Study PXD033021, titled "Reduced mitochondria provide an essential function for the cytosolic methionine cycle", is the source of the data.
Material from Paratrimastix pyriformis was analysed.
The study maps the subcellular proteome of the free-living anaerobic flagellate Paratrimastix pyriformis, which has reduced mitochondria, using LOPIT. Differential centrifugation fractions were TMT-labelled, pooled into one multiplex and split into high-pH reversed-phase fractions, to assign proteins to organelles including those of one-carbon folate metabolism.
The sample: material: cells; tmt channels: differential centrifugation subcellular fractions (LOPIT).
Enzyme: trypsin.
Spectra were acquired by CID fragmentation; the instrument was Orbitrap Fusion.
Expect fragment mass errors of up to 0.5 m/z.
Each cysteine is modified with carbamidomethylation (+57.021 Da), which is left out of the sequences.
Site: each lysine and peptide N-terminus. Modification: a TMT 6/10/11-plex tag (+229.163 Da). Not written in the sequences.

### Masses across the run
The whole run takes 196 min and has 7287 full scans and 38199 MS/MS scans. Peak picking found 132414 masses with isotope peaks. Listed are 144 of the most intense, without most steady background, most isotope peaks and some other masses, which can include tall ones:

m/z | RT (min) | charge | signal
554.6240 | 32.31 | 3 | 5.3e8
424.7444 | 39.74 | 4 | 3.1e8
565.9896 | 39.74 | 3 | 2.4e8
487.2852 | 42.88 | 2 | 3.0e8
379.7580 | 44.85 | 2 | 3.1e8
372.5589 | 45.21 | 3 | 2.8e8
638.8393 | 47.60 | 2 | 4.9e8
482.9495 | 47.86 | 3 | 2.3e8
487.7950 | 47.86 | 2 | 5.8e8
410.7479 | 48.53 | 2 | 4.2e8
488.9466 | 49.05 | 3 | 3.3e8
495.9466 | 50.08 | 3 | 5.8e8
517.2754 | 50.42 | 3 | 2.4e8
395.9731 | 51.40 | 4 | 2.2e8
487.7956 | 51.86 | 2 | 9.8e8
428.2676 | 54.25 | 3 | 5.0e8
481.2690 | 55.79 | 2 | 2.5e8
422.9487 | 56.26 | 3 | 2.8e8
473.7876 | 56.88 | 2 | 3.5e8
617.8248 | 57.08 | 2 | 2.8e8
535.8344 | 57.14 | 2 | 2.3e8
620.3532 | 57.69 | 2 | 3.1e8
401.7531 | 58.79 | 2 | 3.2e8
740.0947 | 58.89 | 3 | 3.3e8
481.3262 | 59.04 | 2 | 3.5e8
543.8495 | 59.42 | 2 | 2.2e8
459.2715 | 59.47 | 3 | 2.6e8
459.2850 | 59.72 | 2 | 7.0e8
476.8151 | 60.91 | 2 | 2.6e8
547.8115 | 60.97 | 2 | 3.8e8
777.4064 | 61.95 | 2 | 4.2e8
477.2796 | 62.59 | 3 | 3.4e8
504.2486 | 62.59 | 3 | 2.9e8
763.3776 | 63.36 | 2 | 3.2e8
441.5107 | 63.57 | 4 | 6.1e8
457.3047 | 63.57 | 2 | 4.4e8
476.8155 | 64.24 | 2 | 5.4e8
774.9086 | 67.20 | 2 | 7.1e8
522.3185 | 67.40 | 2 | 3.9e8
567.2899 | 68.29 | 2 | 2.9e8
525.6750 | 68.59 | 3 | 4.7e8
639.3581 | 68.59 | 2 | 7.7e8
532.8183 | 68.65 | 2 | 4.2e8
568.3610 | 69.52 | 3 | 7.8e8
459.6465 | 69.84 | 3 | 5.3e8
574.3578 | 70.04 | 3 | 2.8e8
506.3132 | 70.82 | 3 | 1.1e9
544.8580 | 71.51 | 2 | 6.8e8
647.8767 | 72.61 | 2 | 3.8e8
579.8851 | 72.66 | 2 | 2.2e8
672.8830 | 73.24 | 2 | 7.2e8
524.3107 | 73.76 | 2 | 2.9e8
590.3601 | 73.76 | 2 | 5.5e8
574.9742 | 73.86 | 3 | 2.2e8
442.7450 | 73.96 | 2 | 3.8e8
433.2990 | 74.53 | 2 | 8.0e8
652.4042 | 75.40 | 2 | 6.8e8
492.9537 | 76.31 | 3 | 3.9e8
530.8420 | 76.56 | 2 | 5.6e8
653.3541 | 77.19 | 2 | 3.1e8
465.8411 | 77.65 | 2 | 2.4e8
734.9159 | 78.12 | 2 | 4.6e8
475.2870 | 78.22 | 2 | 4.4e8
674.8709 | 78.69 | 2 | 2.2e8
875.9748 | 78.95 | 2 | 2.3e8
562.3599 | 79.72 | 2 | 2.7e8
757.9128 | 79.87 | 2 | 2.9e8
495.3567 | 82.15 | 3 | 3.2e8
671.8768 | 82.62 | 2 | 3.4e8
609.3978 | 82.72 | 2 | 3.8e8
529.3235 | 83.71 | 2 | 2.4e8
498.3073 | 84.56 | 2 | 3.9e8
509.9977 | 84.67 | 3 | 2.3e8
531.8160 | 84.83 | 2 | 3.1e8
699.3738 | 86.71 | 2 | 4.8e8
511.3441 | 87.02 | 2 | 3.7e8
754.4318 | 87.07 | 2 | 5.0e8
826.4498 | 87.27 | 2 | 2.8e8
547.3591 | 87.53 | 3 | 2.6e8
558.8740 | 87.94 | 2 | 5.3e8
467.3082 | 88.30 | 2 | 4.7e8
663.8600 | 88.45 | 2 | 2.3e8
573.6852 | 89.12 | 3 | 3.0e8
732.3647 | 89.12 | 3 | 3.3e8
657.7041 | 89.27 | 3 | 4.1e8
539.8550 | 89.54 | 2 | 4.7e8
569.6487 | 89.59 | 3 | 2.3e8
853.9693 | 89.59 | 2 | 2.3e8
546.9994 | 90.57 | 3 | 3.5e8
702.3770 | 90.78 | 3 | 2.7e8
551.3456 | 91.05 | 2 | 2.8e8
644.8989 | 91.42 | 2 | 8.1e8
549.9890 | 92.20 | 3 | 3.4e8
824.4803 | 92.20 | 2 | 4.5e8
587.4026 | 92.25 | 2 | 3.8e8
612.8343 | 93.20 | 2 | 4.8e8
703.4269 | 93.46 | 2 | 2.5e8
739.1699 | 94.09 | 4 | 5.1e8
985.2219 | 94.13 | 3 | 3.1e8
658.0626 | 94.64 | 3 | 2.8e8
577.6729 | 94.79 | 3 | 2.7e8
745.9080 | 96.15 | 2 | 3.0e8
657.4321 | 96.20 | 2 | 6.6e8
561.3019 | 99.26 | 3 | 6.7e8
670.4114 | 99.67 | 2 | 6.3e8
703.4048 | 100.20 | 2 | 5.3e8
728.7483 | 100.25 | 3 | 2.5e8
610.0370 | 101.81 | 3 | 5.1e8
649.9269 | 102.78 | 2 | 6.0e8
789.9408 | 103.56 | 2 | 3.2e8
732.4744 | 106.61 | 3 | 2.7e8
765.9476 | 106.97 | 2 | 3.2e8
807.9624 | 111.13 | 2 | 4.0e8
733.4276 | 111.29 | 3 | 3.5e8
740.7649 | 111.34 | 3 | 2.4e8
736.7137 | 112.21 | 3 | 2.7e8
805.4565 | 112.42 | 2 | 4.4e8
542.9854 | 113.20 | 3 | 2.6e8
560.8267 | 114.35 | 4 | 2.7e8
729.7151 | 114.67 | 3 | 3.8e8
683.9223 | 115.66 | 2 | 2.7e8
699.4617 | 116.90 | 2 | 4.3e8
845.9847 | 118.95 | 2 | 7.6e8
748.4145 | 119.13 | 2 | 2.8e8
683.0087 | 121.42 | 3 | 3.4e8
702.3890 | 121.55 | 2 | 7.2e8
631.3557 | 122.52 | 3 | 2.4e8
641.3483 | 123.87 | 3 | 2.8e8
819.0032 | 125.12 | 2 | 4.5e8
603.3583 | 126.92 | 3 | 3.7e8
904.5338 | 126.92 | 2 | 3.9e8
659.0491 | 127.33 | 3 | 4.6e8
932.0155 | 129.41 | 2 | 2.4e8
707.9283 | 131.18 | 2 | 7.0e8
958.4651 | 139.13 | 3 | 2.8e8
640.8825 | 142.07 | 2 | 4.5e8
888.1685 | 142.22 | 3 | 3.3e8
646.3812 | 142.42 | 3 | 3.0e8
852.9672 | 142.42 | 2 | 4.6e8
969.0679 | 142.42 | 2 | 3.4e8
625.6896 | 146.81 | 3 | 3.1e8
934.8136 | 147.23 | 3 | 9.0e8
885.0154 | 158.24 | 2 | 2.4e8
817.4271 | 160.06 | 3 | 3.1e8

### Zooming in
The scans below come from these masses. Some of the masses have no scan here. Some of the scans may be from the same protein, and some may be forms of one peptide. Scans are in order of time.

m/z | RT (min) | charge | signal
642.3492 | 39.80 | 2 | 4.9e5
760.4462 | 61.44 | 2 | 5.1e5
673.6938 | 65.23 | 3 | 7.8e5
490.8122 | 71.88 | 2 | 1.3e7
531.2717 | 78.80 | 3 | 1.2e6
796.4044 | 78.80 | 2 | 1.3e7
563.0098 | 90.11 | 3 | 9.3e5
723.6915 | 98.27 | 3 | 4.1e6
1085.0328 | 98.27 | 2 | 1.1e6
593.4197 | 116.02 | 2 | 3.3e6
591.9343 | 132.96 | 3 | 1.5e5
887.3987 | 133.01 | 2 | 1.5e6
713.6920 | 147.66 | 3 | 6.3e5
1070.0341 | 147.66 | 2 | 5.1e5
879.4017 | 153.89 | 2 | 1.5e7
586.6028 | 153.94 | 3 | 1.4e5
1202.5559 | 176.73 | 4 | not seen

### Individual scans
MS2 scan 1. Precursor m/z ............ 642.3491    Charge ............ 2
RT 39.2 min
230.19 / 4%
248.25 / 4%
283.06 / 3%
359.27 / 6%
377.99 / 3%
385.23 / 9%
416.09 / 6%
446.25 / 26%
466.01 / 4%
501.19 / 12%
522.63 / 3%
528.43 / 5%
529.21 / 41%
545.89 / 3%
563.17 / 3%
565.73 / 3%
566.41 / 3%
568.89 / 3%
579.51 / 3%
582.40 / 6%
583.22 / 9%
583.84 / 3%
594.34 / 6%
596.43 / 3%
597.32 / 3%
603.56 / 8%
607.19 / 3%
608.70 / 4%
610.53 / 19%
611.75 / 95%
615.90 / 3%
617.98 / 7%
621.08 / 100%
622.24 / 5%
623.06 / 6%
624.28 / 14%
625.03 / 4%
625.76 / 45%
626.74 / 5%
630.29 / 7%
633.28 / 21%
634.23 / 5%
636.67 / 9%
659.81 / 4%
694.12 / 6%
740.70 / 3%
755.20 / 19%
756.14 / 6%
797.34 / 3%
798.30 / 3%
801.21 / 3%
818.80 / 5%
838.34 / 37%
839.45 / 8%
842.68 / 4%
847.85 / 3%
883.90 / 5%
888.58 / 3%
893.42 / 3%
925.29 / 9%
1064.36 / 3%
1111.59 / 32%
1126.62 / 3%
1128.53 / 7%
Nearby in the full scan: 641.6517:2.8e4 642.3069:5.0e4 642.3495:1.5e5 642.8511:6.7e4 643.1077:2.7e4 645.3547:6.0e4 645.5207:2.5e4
Best hit: unknown

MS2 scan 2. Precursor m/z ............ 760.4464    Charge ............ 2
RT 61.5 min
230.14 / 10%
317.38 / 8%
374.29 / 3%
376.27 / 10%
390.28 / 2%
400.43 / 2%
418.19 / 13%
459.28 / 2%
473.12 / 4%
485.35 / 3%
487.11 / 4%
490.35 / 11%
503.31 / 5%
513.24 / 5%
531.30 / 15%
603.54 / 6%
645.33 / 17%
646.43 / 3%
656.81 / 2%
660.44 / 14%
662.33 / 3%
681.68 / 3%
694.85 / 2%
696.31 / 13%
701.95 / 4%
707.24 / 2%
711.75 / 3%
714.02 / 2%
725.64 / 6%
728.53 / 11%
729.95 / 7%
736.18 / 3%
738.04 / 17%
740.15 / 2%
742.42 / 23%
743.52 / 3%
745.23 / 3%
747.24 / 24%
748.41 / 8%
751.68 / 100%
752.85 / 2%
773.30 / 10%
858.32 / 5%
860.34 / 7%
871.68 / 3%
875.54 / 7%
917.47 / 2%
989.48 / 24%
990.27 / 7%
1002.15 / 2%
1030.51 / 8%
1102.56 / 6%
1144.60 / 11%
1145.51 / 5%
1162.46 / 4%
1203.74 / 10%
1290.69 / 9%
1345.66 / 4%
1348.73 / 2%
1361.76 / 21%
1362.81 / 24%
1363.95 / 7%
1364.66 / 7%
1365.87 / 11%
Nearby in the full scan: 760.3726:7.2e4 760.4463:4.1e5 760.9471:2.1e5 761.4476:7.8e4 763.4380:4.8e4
Best hit: STINQSGLNK - 99%
Labelled peaks:
| m/z | ion |
|---|---|
| 374.29 | y5^2+ |
| 376.27 | y1 |
| 390.28 | a2 |
| 418.19 | b2 |
| 490.35 | y2 |
| 503.31 | a3 |
| 513.24 | b3-H2O |
| 531.30 | b3 |
| 645.33 | b4 |
| 646.43 | b4 13C |
| 660.44 | y4 |
| 747.24 | y5 |
| 748.41 | y5 13C |
| 751.68 | parent-H2O^2+ |
| 773.30 | b5 |
| 860.34 | b6 |
| 875.54 | y6 |
| 917.47 | b7 |
| 989.48 | y7 |
| 1030.51 | b8 |
| 1102.56 | y8 |
| 1144.60 | b9 |
| 1145.51 | b9 13C |
| 1203.74 | y9 |

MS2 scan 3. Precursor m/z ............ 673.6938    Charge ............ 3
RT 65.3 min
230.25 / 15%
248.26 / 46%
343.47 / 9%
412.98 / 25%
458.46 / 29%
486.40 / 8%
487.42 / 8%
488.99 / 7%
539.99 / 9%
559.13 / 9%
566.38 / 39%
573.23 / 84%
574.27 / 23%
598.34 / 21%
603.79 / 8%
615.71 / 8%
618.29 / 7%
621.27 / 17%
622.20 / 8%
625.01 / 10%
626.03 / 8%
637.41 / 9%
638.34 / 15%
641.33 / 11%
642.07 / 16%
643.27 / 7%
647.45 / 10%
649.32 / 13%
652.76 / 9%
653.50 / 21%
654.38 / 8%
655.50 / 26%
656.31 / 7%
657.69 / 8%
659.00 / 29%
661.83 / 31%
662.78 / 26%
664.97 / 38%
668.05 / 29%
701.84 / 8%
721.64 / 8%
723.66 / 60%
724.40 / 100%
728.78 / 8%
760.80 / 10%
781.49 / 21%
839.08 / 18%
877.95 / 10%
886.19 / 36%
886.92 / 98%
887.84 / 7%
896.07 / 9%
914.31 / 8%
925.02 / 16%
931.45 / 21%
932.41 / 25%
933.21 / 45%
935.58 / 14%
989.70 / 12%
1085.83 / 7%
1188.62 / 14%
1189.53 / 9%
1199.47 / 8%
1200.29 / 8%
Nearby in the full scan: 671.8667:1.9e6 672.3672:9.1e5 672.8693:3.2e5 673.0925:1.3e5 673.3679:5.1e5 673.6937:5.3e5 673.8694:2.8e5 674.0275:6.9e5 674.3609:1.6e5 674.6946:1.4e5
Best hit: no reliable match

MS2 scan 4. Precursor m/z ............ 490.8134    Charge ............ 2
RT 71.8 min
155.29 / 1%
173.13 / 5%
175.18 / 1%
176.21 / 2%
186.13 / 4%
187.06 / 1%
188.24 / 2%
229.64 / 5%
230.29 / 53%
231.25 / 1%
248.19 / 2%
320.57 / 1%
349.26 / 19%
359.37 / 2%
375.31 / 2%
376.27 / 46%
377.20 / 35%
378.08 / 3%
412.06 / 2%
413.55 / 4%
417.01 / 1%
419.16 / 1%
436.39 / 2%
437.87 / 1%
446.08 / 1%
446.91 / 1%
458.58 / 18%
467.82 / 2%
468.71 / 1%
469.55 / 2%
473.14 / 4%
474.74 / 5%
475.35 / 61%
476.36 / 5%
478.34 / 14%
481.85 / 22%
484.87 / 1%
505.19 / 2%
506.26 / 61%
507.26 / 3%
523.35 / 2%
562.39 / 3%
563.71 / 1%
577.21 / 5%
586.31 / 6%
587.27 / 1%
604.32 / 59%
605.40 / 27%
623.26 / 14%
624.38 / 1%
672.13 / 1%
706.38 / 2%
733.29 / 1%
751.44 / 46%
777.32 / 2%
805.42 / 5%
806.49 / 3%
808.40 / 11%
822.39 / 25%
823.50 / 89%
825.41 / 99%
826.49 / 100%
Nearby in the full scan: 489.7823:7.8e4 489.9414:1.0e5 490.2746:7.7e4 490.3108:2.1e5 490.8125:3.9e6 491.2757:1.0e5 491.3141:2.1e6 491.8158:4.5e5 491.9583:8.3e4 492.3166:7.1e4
Best hit: not identified

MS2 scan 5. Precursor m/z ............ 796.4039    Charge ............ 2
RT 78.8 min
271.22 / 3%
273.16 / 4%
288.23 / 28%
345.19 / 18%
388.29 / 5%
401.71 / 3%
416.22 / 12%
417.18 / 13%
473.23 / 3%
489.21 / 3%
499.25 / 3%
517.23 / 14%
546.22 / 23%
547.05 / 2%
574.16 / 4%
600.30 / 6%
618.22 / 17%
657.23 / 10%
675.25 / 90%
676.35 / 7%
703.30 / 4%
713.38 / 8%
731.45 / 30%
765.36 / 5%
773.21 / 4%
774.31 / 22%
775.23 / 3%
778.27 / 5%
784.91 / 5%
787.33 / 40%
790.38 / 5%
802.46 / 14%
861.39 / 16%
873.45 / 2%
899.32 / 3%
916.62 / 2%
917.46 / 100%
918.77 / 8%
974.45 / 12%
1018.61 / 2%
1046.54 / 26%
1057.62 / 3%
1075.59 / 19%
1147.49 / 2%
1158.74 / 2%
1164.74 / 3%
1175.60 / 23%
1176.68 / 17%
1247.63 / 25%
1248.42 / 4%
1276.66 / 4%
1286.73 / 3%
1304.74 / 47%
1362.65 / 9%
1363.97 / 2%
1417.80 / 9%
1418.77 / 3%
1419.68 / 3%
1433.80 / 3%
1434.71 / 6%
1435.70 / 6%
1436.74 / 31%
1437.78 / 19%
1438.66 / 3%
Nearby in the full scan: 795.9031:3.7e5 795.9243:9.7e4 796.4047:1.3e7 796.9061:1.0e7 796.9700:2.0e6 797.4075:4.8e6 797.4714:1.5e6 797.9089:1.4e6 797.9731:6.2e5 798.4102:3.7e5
Best hit: DATTLADEEELR - 99%
Labelled peaks:
| m/z | ion |
|---|---|
| 271.22 | y2-NH3 |
| 288.23 | y2 |
| 345.19 | b1 |
| 388.29 | a2 |
| 416.22 | b2 |
| 417.18 | y3 |
| 489.21 | a3 |
| 499.25 | b3-H2O |
| 517.23 | b3 |
| 546.22 | y4 |
| 547.05 | y4 13C |
| 600.30 | b4-H2O |
| 618.22 | b4 |
| 657.23 | y5-H2O |
| 675.25 | y5 |
| 676.35 | y5 13C |
| 713.38 | b5-H2O |
| 731.45 | b5 |
| 787.33 | parent-H2O^2+ |
| 790.38 | y6 |
| 802.46 | b6 |
| 861.39 | y7 |
| 917.46 | b7 |
| 974.45 | y8 |
| 1018.61 | a8 |
| 1046.54 | b8 |
| 1057.62 | y9-H2O |
| 1075.59 | y9 |
| 1147.49 | a9 |
| 1175.60 | b9 |
| 1247.63 | y11 |
| 1276.66 | a10 |
| 1286.73 | b10-H2O |
| 1304.74 | b10 |
| 1417.80 | b11 |
| 1418.77 | b11 13C |

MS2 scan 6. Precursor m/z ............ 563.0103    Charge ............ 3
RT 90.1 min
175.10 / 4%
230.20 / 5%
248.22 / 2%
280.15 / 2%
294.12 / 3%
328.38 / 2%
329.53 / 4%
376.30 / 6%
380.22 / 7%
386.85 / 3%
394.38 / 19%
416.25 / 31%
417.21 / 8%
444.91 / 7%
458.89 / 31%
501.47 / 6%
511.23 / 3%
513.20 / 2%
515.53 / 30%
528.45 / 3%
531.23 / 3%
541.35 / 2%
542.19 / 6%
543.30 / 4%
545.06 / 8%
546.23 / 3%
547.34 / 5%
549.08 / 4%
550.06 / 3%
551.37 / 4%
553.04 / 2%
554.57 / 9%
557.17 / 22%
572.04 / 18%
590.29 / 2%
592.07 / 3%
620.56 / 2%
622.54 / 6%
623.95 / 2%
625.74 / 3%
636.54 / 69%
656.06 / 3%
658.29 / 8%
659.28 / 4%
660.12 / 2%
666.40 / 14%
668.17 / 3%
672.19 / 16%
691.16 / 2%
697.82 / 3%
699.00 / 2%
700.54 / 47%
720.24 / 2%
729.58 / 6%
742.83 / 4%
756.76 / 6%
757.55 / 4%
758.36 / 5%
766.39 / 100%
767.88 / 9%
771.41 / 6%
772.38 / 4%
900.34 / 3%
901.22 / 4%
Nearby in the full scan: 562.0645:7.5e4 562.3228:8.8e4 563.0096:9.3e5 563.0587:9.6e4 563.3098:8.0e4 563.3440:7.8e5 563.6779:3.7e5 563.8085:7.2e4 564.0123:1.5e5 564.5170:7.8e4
Best hit: KAEEILEAGLR - 99%
Labelled peaks:
| m/z | ion |
|---|---|
| 175.10 | y1 |
| 394.38 | b3^2+ |
| 416.25 | y4 |
| 417.21 | y4 13C |
| 458.89 | b4^2+ |
| 515.53 | b5^2+ or y9^2+ |
| 545.06 | y5 |
| 546.23 | y5 13C |
| 557.17 | parent-H2O^3+ |
| 572.04 | b6^2+ |
| 636.54 | b7^2+ |
| 672.19 | b8^2+ |
| 700.54 | b9^2+ |
| 771.41 | y7 |
| 900.34 | y8 |

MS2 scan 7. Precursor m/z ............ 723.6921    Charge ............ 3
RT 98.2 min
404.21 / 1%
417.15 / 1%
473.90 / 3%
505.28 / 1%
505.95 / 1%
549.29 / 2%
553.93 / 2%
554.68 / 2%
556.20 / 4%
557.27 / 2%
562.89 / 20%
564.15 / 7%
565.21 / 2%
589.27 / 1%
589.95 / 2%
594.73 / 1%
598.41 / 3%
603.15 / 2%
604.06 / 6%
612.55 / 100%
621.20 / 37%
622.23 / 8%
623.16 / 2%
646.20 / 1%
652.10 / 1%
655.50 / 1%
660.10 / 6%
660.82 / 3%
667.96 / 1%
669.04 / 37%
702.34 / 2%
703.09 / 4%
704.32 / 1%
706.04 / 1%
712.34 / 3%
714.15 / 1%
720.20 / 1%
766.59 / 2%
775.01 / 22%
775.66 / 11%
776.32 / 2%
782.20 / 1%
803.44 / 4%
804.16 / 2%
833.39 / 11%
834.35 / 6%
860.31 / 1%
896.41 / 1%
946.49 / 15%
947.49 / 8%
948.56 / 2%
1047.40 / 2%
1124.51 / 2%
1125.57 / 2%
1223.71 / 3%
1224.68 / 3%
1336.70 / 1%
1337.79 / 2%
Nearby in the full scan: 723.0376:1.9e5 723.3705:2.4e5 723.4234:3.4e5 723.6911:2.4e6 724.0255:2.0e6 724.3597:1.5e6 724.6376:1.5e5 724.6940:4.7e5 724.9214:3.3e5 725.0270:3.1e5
Best hit: YYPENNNVLIVGCNDR - 99%
Labelled peaks:
| m/z | ion |
|---|---|
| 473.90 | y8^2+ |
| 556.20 | b2 |
| 557.27 | b2 13C |
| 562.89 | b7^2+ |
| 564.15 | y4 |
| 565.21 | y4 13C |
| 612.55 | b8^2+ |
| 621.20 | y5 |
| 622.23 | y5 13C |
| 669.04 | b9^2+ |
| 775.01 | b11^2+ |
| 803.44 | b12^2+ |
| 833.39 | y7 |
| 834.35 | y7 13C |
| 946.49 | y8 |
| 947.49 | y8 13C |
| 1124.51 | b7 |
| 1125.57 | b7 13C |
| 1223.71 | b8 |
| 1224.68 | b8 13C |
| 1336.70 | b9 |

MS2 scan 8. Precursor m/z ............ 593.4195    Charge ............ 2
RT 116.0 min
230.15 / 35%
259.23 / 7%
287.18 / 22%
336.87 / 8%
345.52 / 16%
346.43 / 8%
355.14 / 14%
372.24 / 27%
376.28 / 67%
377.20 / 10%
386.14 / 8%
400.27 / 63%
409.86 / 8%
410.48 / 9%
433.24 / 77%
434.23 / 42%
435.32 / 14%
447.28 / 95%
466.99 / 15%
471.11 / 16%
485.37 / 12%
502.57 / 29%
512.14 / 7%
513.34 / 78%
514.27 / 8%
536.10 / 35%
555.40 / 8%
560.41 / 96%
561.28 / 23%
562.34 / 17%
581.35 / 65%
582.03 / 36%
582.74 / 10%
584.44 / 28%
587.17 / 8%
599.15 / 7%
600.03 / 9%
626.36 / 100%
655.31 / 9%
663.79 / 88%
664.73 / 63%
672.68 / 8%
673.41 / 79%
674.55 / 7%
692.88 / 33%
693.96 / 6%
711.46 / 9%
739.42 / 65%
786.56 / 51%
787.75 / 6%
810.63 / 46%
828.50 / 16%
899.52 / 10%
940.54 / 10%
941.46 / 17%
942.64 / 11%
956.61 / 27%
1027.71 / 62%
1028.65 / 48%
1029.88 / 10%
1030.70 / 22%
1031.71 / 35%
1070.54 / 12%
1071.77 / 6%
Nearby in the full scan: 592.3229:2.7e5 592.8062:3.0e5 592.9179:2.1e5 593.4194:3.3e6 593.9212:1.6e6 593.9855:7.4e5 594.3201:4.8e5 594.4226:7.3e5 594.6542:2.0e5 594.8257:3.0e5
Best hit: LAVLLAK - 85% / other - 15%
Labelled peaks:
| m/z | ion |
|---|---|
| 376.28 | y1 |
| 377.20 | y1 13C |
| 386.14 | a2 |
| 447.28 | y2 |
| 485.37 | a3 |
| 513.34 | b3 |
| 514.27 | b3 13C |
| 560.41 | y3 |
| 561.28 | y3 13C |
| 584.44 | parent-H2O^2+ |
| 626.36 | b4 |
| 673.41 | y4 |
| 674.55 | y4 13C |
| 711.46 | a5 |
| 739.42 | b5 |
| 810.63 | b6 |

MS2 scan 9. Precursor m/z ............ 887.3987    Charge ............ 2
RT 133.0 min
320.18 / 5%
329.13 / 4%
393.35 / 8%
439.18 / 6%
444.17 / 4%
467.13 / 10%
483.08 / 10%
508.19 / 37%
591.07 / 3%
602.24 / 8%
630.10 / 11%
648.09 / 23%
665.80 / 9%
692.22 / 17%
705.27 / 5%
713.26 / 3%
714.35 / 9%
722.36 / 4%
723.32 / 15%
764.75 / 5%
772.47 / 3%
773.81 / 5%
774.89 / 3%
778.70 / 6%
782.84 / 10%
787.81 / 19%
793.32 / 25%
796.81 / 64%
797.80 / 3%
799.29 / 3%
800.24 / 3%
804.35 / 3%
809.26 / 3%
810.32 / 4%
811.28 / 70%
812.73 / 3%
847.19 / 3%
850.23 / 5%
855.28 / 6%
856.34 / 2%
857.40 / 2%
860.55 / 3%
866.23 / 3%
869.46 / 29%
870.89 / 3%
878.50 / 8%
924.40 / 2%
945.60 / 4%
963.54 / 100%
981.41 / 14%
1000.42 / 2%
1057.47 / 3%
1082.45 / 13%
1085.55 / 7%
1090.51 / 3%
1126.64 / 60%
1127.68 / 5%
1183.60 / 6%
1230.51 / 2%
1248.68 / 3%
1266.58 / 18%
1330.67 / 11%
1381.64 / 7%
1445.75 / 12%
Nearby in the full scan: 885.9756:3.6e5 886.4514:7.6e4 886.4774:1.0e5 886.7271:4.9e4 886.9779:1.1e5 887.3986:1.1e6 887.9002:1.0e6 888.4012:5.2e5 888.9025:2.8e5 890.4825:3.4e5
Best hit: YDPSTGIYGM[+15.9949]DFY - 99%
Labelled peaks:
| m/z | ion |
|---|---|
| 329.13 | y2 |
| 393.35 | b1 |
| 444.17 | y3 |
| 508.19 | b2 |
| 591.07 | y4 |
| 630.10 | y5-H2O |
| 648.09 | y5 |
| 692.22 | b4 |
| 793.32 | b5 |
| 811.28 | y6 |
| 850.23 | b6 |
| 878.50 | parent-H2O^2+ |
| 924.40 | y7 |
| 945.60 | b7-H2O |
| 963.54 | b7 |
| 981.41 | y8 |
| 1082.45 | y9 |
| 1126.64 | b8 |
| 1127.68 | b8 13C |
| 1183.60 | b9 |
| 1266.58 | y11 |
| 1330.67 | b10 |
| 1381.64 | y12 |
| 1445.75 | b11 |

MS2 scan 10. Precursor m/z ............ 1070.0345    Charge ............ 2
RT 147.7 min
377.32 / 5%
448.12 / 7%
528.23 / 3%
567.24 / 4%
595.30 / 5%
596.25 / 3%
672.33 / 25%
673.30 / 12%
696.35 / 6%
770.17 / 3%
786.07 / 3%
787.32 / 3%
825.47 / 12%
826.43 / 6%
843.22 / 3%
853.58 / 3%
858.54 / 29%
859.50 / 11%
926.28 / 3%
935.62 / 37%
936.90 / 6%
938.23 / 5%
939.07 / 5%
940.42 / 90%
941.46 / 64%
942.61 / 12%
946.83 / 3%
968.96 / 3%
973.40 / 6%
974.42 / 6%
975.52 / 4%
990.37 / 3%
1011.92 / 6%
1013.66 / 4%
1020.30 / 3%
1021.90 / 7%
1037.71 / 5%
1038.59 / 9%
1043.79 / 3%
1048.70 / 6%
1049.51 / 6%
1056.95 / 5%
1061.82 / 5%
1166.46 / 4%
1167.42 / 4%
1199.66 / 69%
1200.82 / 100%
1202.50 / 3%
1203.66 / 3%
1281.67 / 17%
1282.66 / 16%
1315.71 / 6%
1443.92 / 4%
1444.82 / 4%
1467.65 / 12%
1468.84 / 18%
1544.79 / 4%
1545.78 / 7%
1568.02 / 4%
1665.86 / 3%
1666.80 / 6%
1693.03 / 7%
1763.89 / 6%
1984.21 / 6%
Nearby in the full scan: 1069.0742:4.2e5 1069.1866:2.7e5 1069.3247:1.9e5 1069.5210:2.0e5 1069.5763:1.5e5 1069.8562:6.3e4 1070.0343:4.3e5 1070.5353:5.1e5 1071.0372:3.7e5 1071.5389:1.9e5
Best hit: FAFTEDPEDADVVWLR - 99%
Labelled peaks:
| m/z | ion |
|---|---|
| 377.32 | b1 |
| 448.12 | b2 |
| 567.24 | a3 |
| 595.30 | b3 |
| 672.33 | y5 |
| 673.30 | y5 13C |
| 696.35 | b4 |
| 825.47 | b5 |
| 826.43 | b5 13C |
| 858.54 | y7 |
| 859.50 | y7 13C |
| 940.42 | b6 |
| 941.46 | b6 13C |
| 973.40 | y8 |
| 1166.46 | b8 |
| 1167.42 | b8 13C |
| 1199.66 | y10 |
| 1281.67 | b9 |
| 1282.66 | b9 13C |
| 1467.65 | b11 |
| 1544.79 | y13 |
| 1665.86 | b13 |

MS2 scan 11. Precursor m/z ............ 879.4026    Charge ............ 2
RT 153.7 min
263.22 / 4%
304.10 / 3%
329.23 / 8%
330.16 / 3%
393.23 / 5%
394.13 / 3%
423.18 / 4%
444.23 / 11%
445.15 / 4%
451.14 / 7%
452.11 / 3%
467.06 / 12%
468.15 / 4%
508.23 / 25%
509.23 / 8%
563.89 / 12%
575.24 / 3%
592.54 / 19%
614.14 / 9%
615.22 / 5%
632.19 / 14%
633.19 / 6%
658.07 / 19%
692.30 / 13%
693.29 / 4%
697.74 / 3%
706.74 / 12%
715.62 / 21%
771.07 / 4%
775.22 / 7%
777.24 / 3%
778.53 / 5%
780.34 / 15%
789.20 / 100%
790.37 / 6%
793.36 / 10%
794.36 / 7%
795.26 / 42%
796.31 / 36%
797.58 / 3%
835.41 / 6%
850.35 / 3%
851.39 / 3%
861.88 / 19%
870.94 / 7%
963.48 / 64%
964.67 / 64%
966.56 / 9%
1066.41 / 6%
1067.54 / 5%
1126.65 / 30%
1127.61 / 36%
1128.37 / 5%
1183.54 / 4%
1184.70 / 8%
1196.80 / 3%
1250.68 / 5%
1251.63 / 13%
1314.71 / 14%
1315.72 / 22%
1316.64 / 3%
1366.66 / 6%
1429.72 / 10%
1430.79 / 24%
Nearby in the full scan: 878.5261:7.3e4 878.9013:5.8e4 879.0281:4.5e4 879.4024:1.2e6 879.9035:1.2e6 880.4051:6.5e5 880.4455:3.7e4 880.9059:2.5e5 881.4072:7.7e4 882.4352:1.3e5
Against scan 9, this peptide measures about 15.99 Da lighter. The peaks in common include that scan's b4, b5, b6, b7, b8, b9, y2 and y3. Shifted by that mass: scan 9's b10 to 1314.71, b11 to 1429.72, y4 to 575.24, y5 to 632.19, y6 to 795.26.
Best hit: YDPSTGIYGMDFY - 99%
Labelled peaks:
| m/z | ion |
|---|---|
| 329.23 | y2 |
| 393.23 | b1 |
| 444.23 | y3 |
| 445.15 | y3 13C |
| 508.23 | b2 |
| 509.23 | b2 13C |
| 575.24 | y4 |
| 614.14 | y5-H2O |
| 632.19 | y5 |
| 633.19 | y5 13C |
| 692.30 | b4 |
| 693.29 | b4 13C |
| 775.22 | b5-H2O |
| 777.24 | y6-H2O |
| 793.36 | b5 |
| 795.26 | y6 |
| 850.35 | b6 |
| 963.48 | b7 |
| 1066.41 | y9 |
| 1067.54 | y9 13C |
| 1126.65 | b8 |
| 1183.54 | b9 |
| 1314.71 | b10 |
| 1429.72 | b11 |

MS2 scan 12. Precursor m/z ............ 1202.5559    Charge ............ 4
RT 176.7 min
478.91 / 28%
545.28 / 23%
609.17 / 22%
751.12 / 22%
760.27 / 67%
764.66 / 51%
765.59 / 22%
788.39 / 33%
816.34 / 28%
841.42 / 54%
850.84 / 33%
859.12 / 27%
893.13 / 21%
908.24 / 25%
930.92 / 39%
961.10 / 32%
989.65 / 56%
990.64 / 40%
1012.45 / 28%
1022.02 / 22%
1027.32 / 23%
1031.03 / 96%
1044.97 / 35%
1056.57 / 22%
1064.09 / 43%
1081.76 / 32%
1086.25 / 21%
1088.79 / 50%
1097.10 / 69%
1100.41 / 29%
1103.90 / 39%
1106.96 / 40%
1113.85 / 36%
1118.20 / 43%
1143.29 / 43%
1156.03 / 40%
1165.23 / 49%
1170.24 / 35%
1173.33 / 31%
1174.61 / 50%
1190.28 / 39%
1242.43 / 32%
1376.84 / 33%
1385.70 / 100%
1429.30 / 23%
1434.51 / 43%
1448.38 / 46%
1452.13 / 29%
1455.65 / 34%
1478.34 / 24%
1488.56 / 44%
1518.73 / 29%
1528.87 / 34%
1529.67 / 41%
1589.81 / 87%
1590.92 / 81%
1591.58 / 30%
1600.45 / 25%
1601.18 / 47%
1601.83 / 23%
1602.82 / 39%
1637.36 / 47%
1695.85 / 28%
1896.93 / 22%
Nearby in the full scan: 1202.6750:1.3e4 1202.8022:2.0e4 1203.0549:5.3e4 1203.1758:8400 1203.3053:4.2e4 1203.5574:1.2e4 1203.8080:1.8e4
Best hit: none found

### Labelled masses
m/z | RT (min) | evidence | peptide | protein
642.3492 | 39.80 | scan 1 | not assigned | -
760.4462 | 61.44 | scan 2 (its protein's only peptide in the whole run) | STINQSGLNK | LBP/BPI/CETP family protein (A0ABQ8UY55) (rests on one peptide)
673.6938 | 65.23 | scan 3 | not assigned | -
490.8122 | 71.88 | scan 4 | not assigned | -
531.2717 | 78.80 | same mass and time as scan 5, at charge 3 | DATTLADEEELR | Pre-mRNA-processing factor 17 (A0ABQ8U971)
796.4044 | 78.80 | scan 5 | DATTLADEEELR | Pre-mRNA-processing factor 17 (A0ABQ8U971)
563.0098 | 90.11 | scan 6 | KAEEILEAGLR | 60S ribosomal protein L11 (A0ABQ8UFL0)
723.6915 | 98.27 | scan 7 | YYPENNNVLIVGCNDR | Pre-mRNA-processing factor 17 (A0ABQ8U971)
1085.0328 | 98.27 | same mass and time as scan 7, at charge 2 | YYPENNNVLIVGCNDR | Pre-mRNA-processing factor 17 (A0ABQ8U971)
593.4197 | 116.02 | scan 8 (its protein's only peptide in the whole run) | LAVLLAK | Uncharacterized protein (A0ABQ8USD3) (rests on one peptide)
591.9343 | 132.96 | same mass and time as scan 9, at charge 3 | YDPSTGIYGM[+15.9949]DFY | 60S ribosomal protein L11 (A0ABQ8UFL0)
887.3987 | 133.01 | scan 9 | YDPSTGIYGM[+15.9949]DFY | 60S ribosomal protein L11 (A0ABQ8UFL0)
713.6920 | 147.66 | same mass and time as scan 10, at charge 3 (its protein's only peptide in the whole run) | FAFTEDPEDADVVWLR | Tubulin tyrosine ligase-related (A0ABQ8UQ86) (rests on one peptide)
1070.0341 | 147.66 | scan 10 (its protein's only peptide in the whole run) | FAFTEDPEDADVVWLR | Tubulin tyrosine ligase-related (A0ABQ8UQ86) (rests on one peptide)
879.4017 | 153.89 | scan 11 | YDPSTGIYGMDFY | 60S ribosomal protein L11 (A0ABQ8UFL0)
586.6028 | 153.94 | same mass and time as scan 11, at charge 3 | YDPSTGIYGMDFY | 60S ribosomal protein L11 (A0ABQ8UFL0)
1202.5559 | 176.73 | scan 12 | not assigned | -

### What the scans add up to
- Scans 5 and 7: 2 peptides of Pre-mRNA-processing factor 17 (PAPYR_11508, A0ABQ8U971). These scans cover residues 291-302 and 470-485 of its 666 residues.
- Scans 6, 9 and 11: 2 peptides of 60S ribosomal protein L11 (PAPYR_9402, A0ABQ8UFL0). These scans cover residues 118-128 and 159-171 of its 489 residues.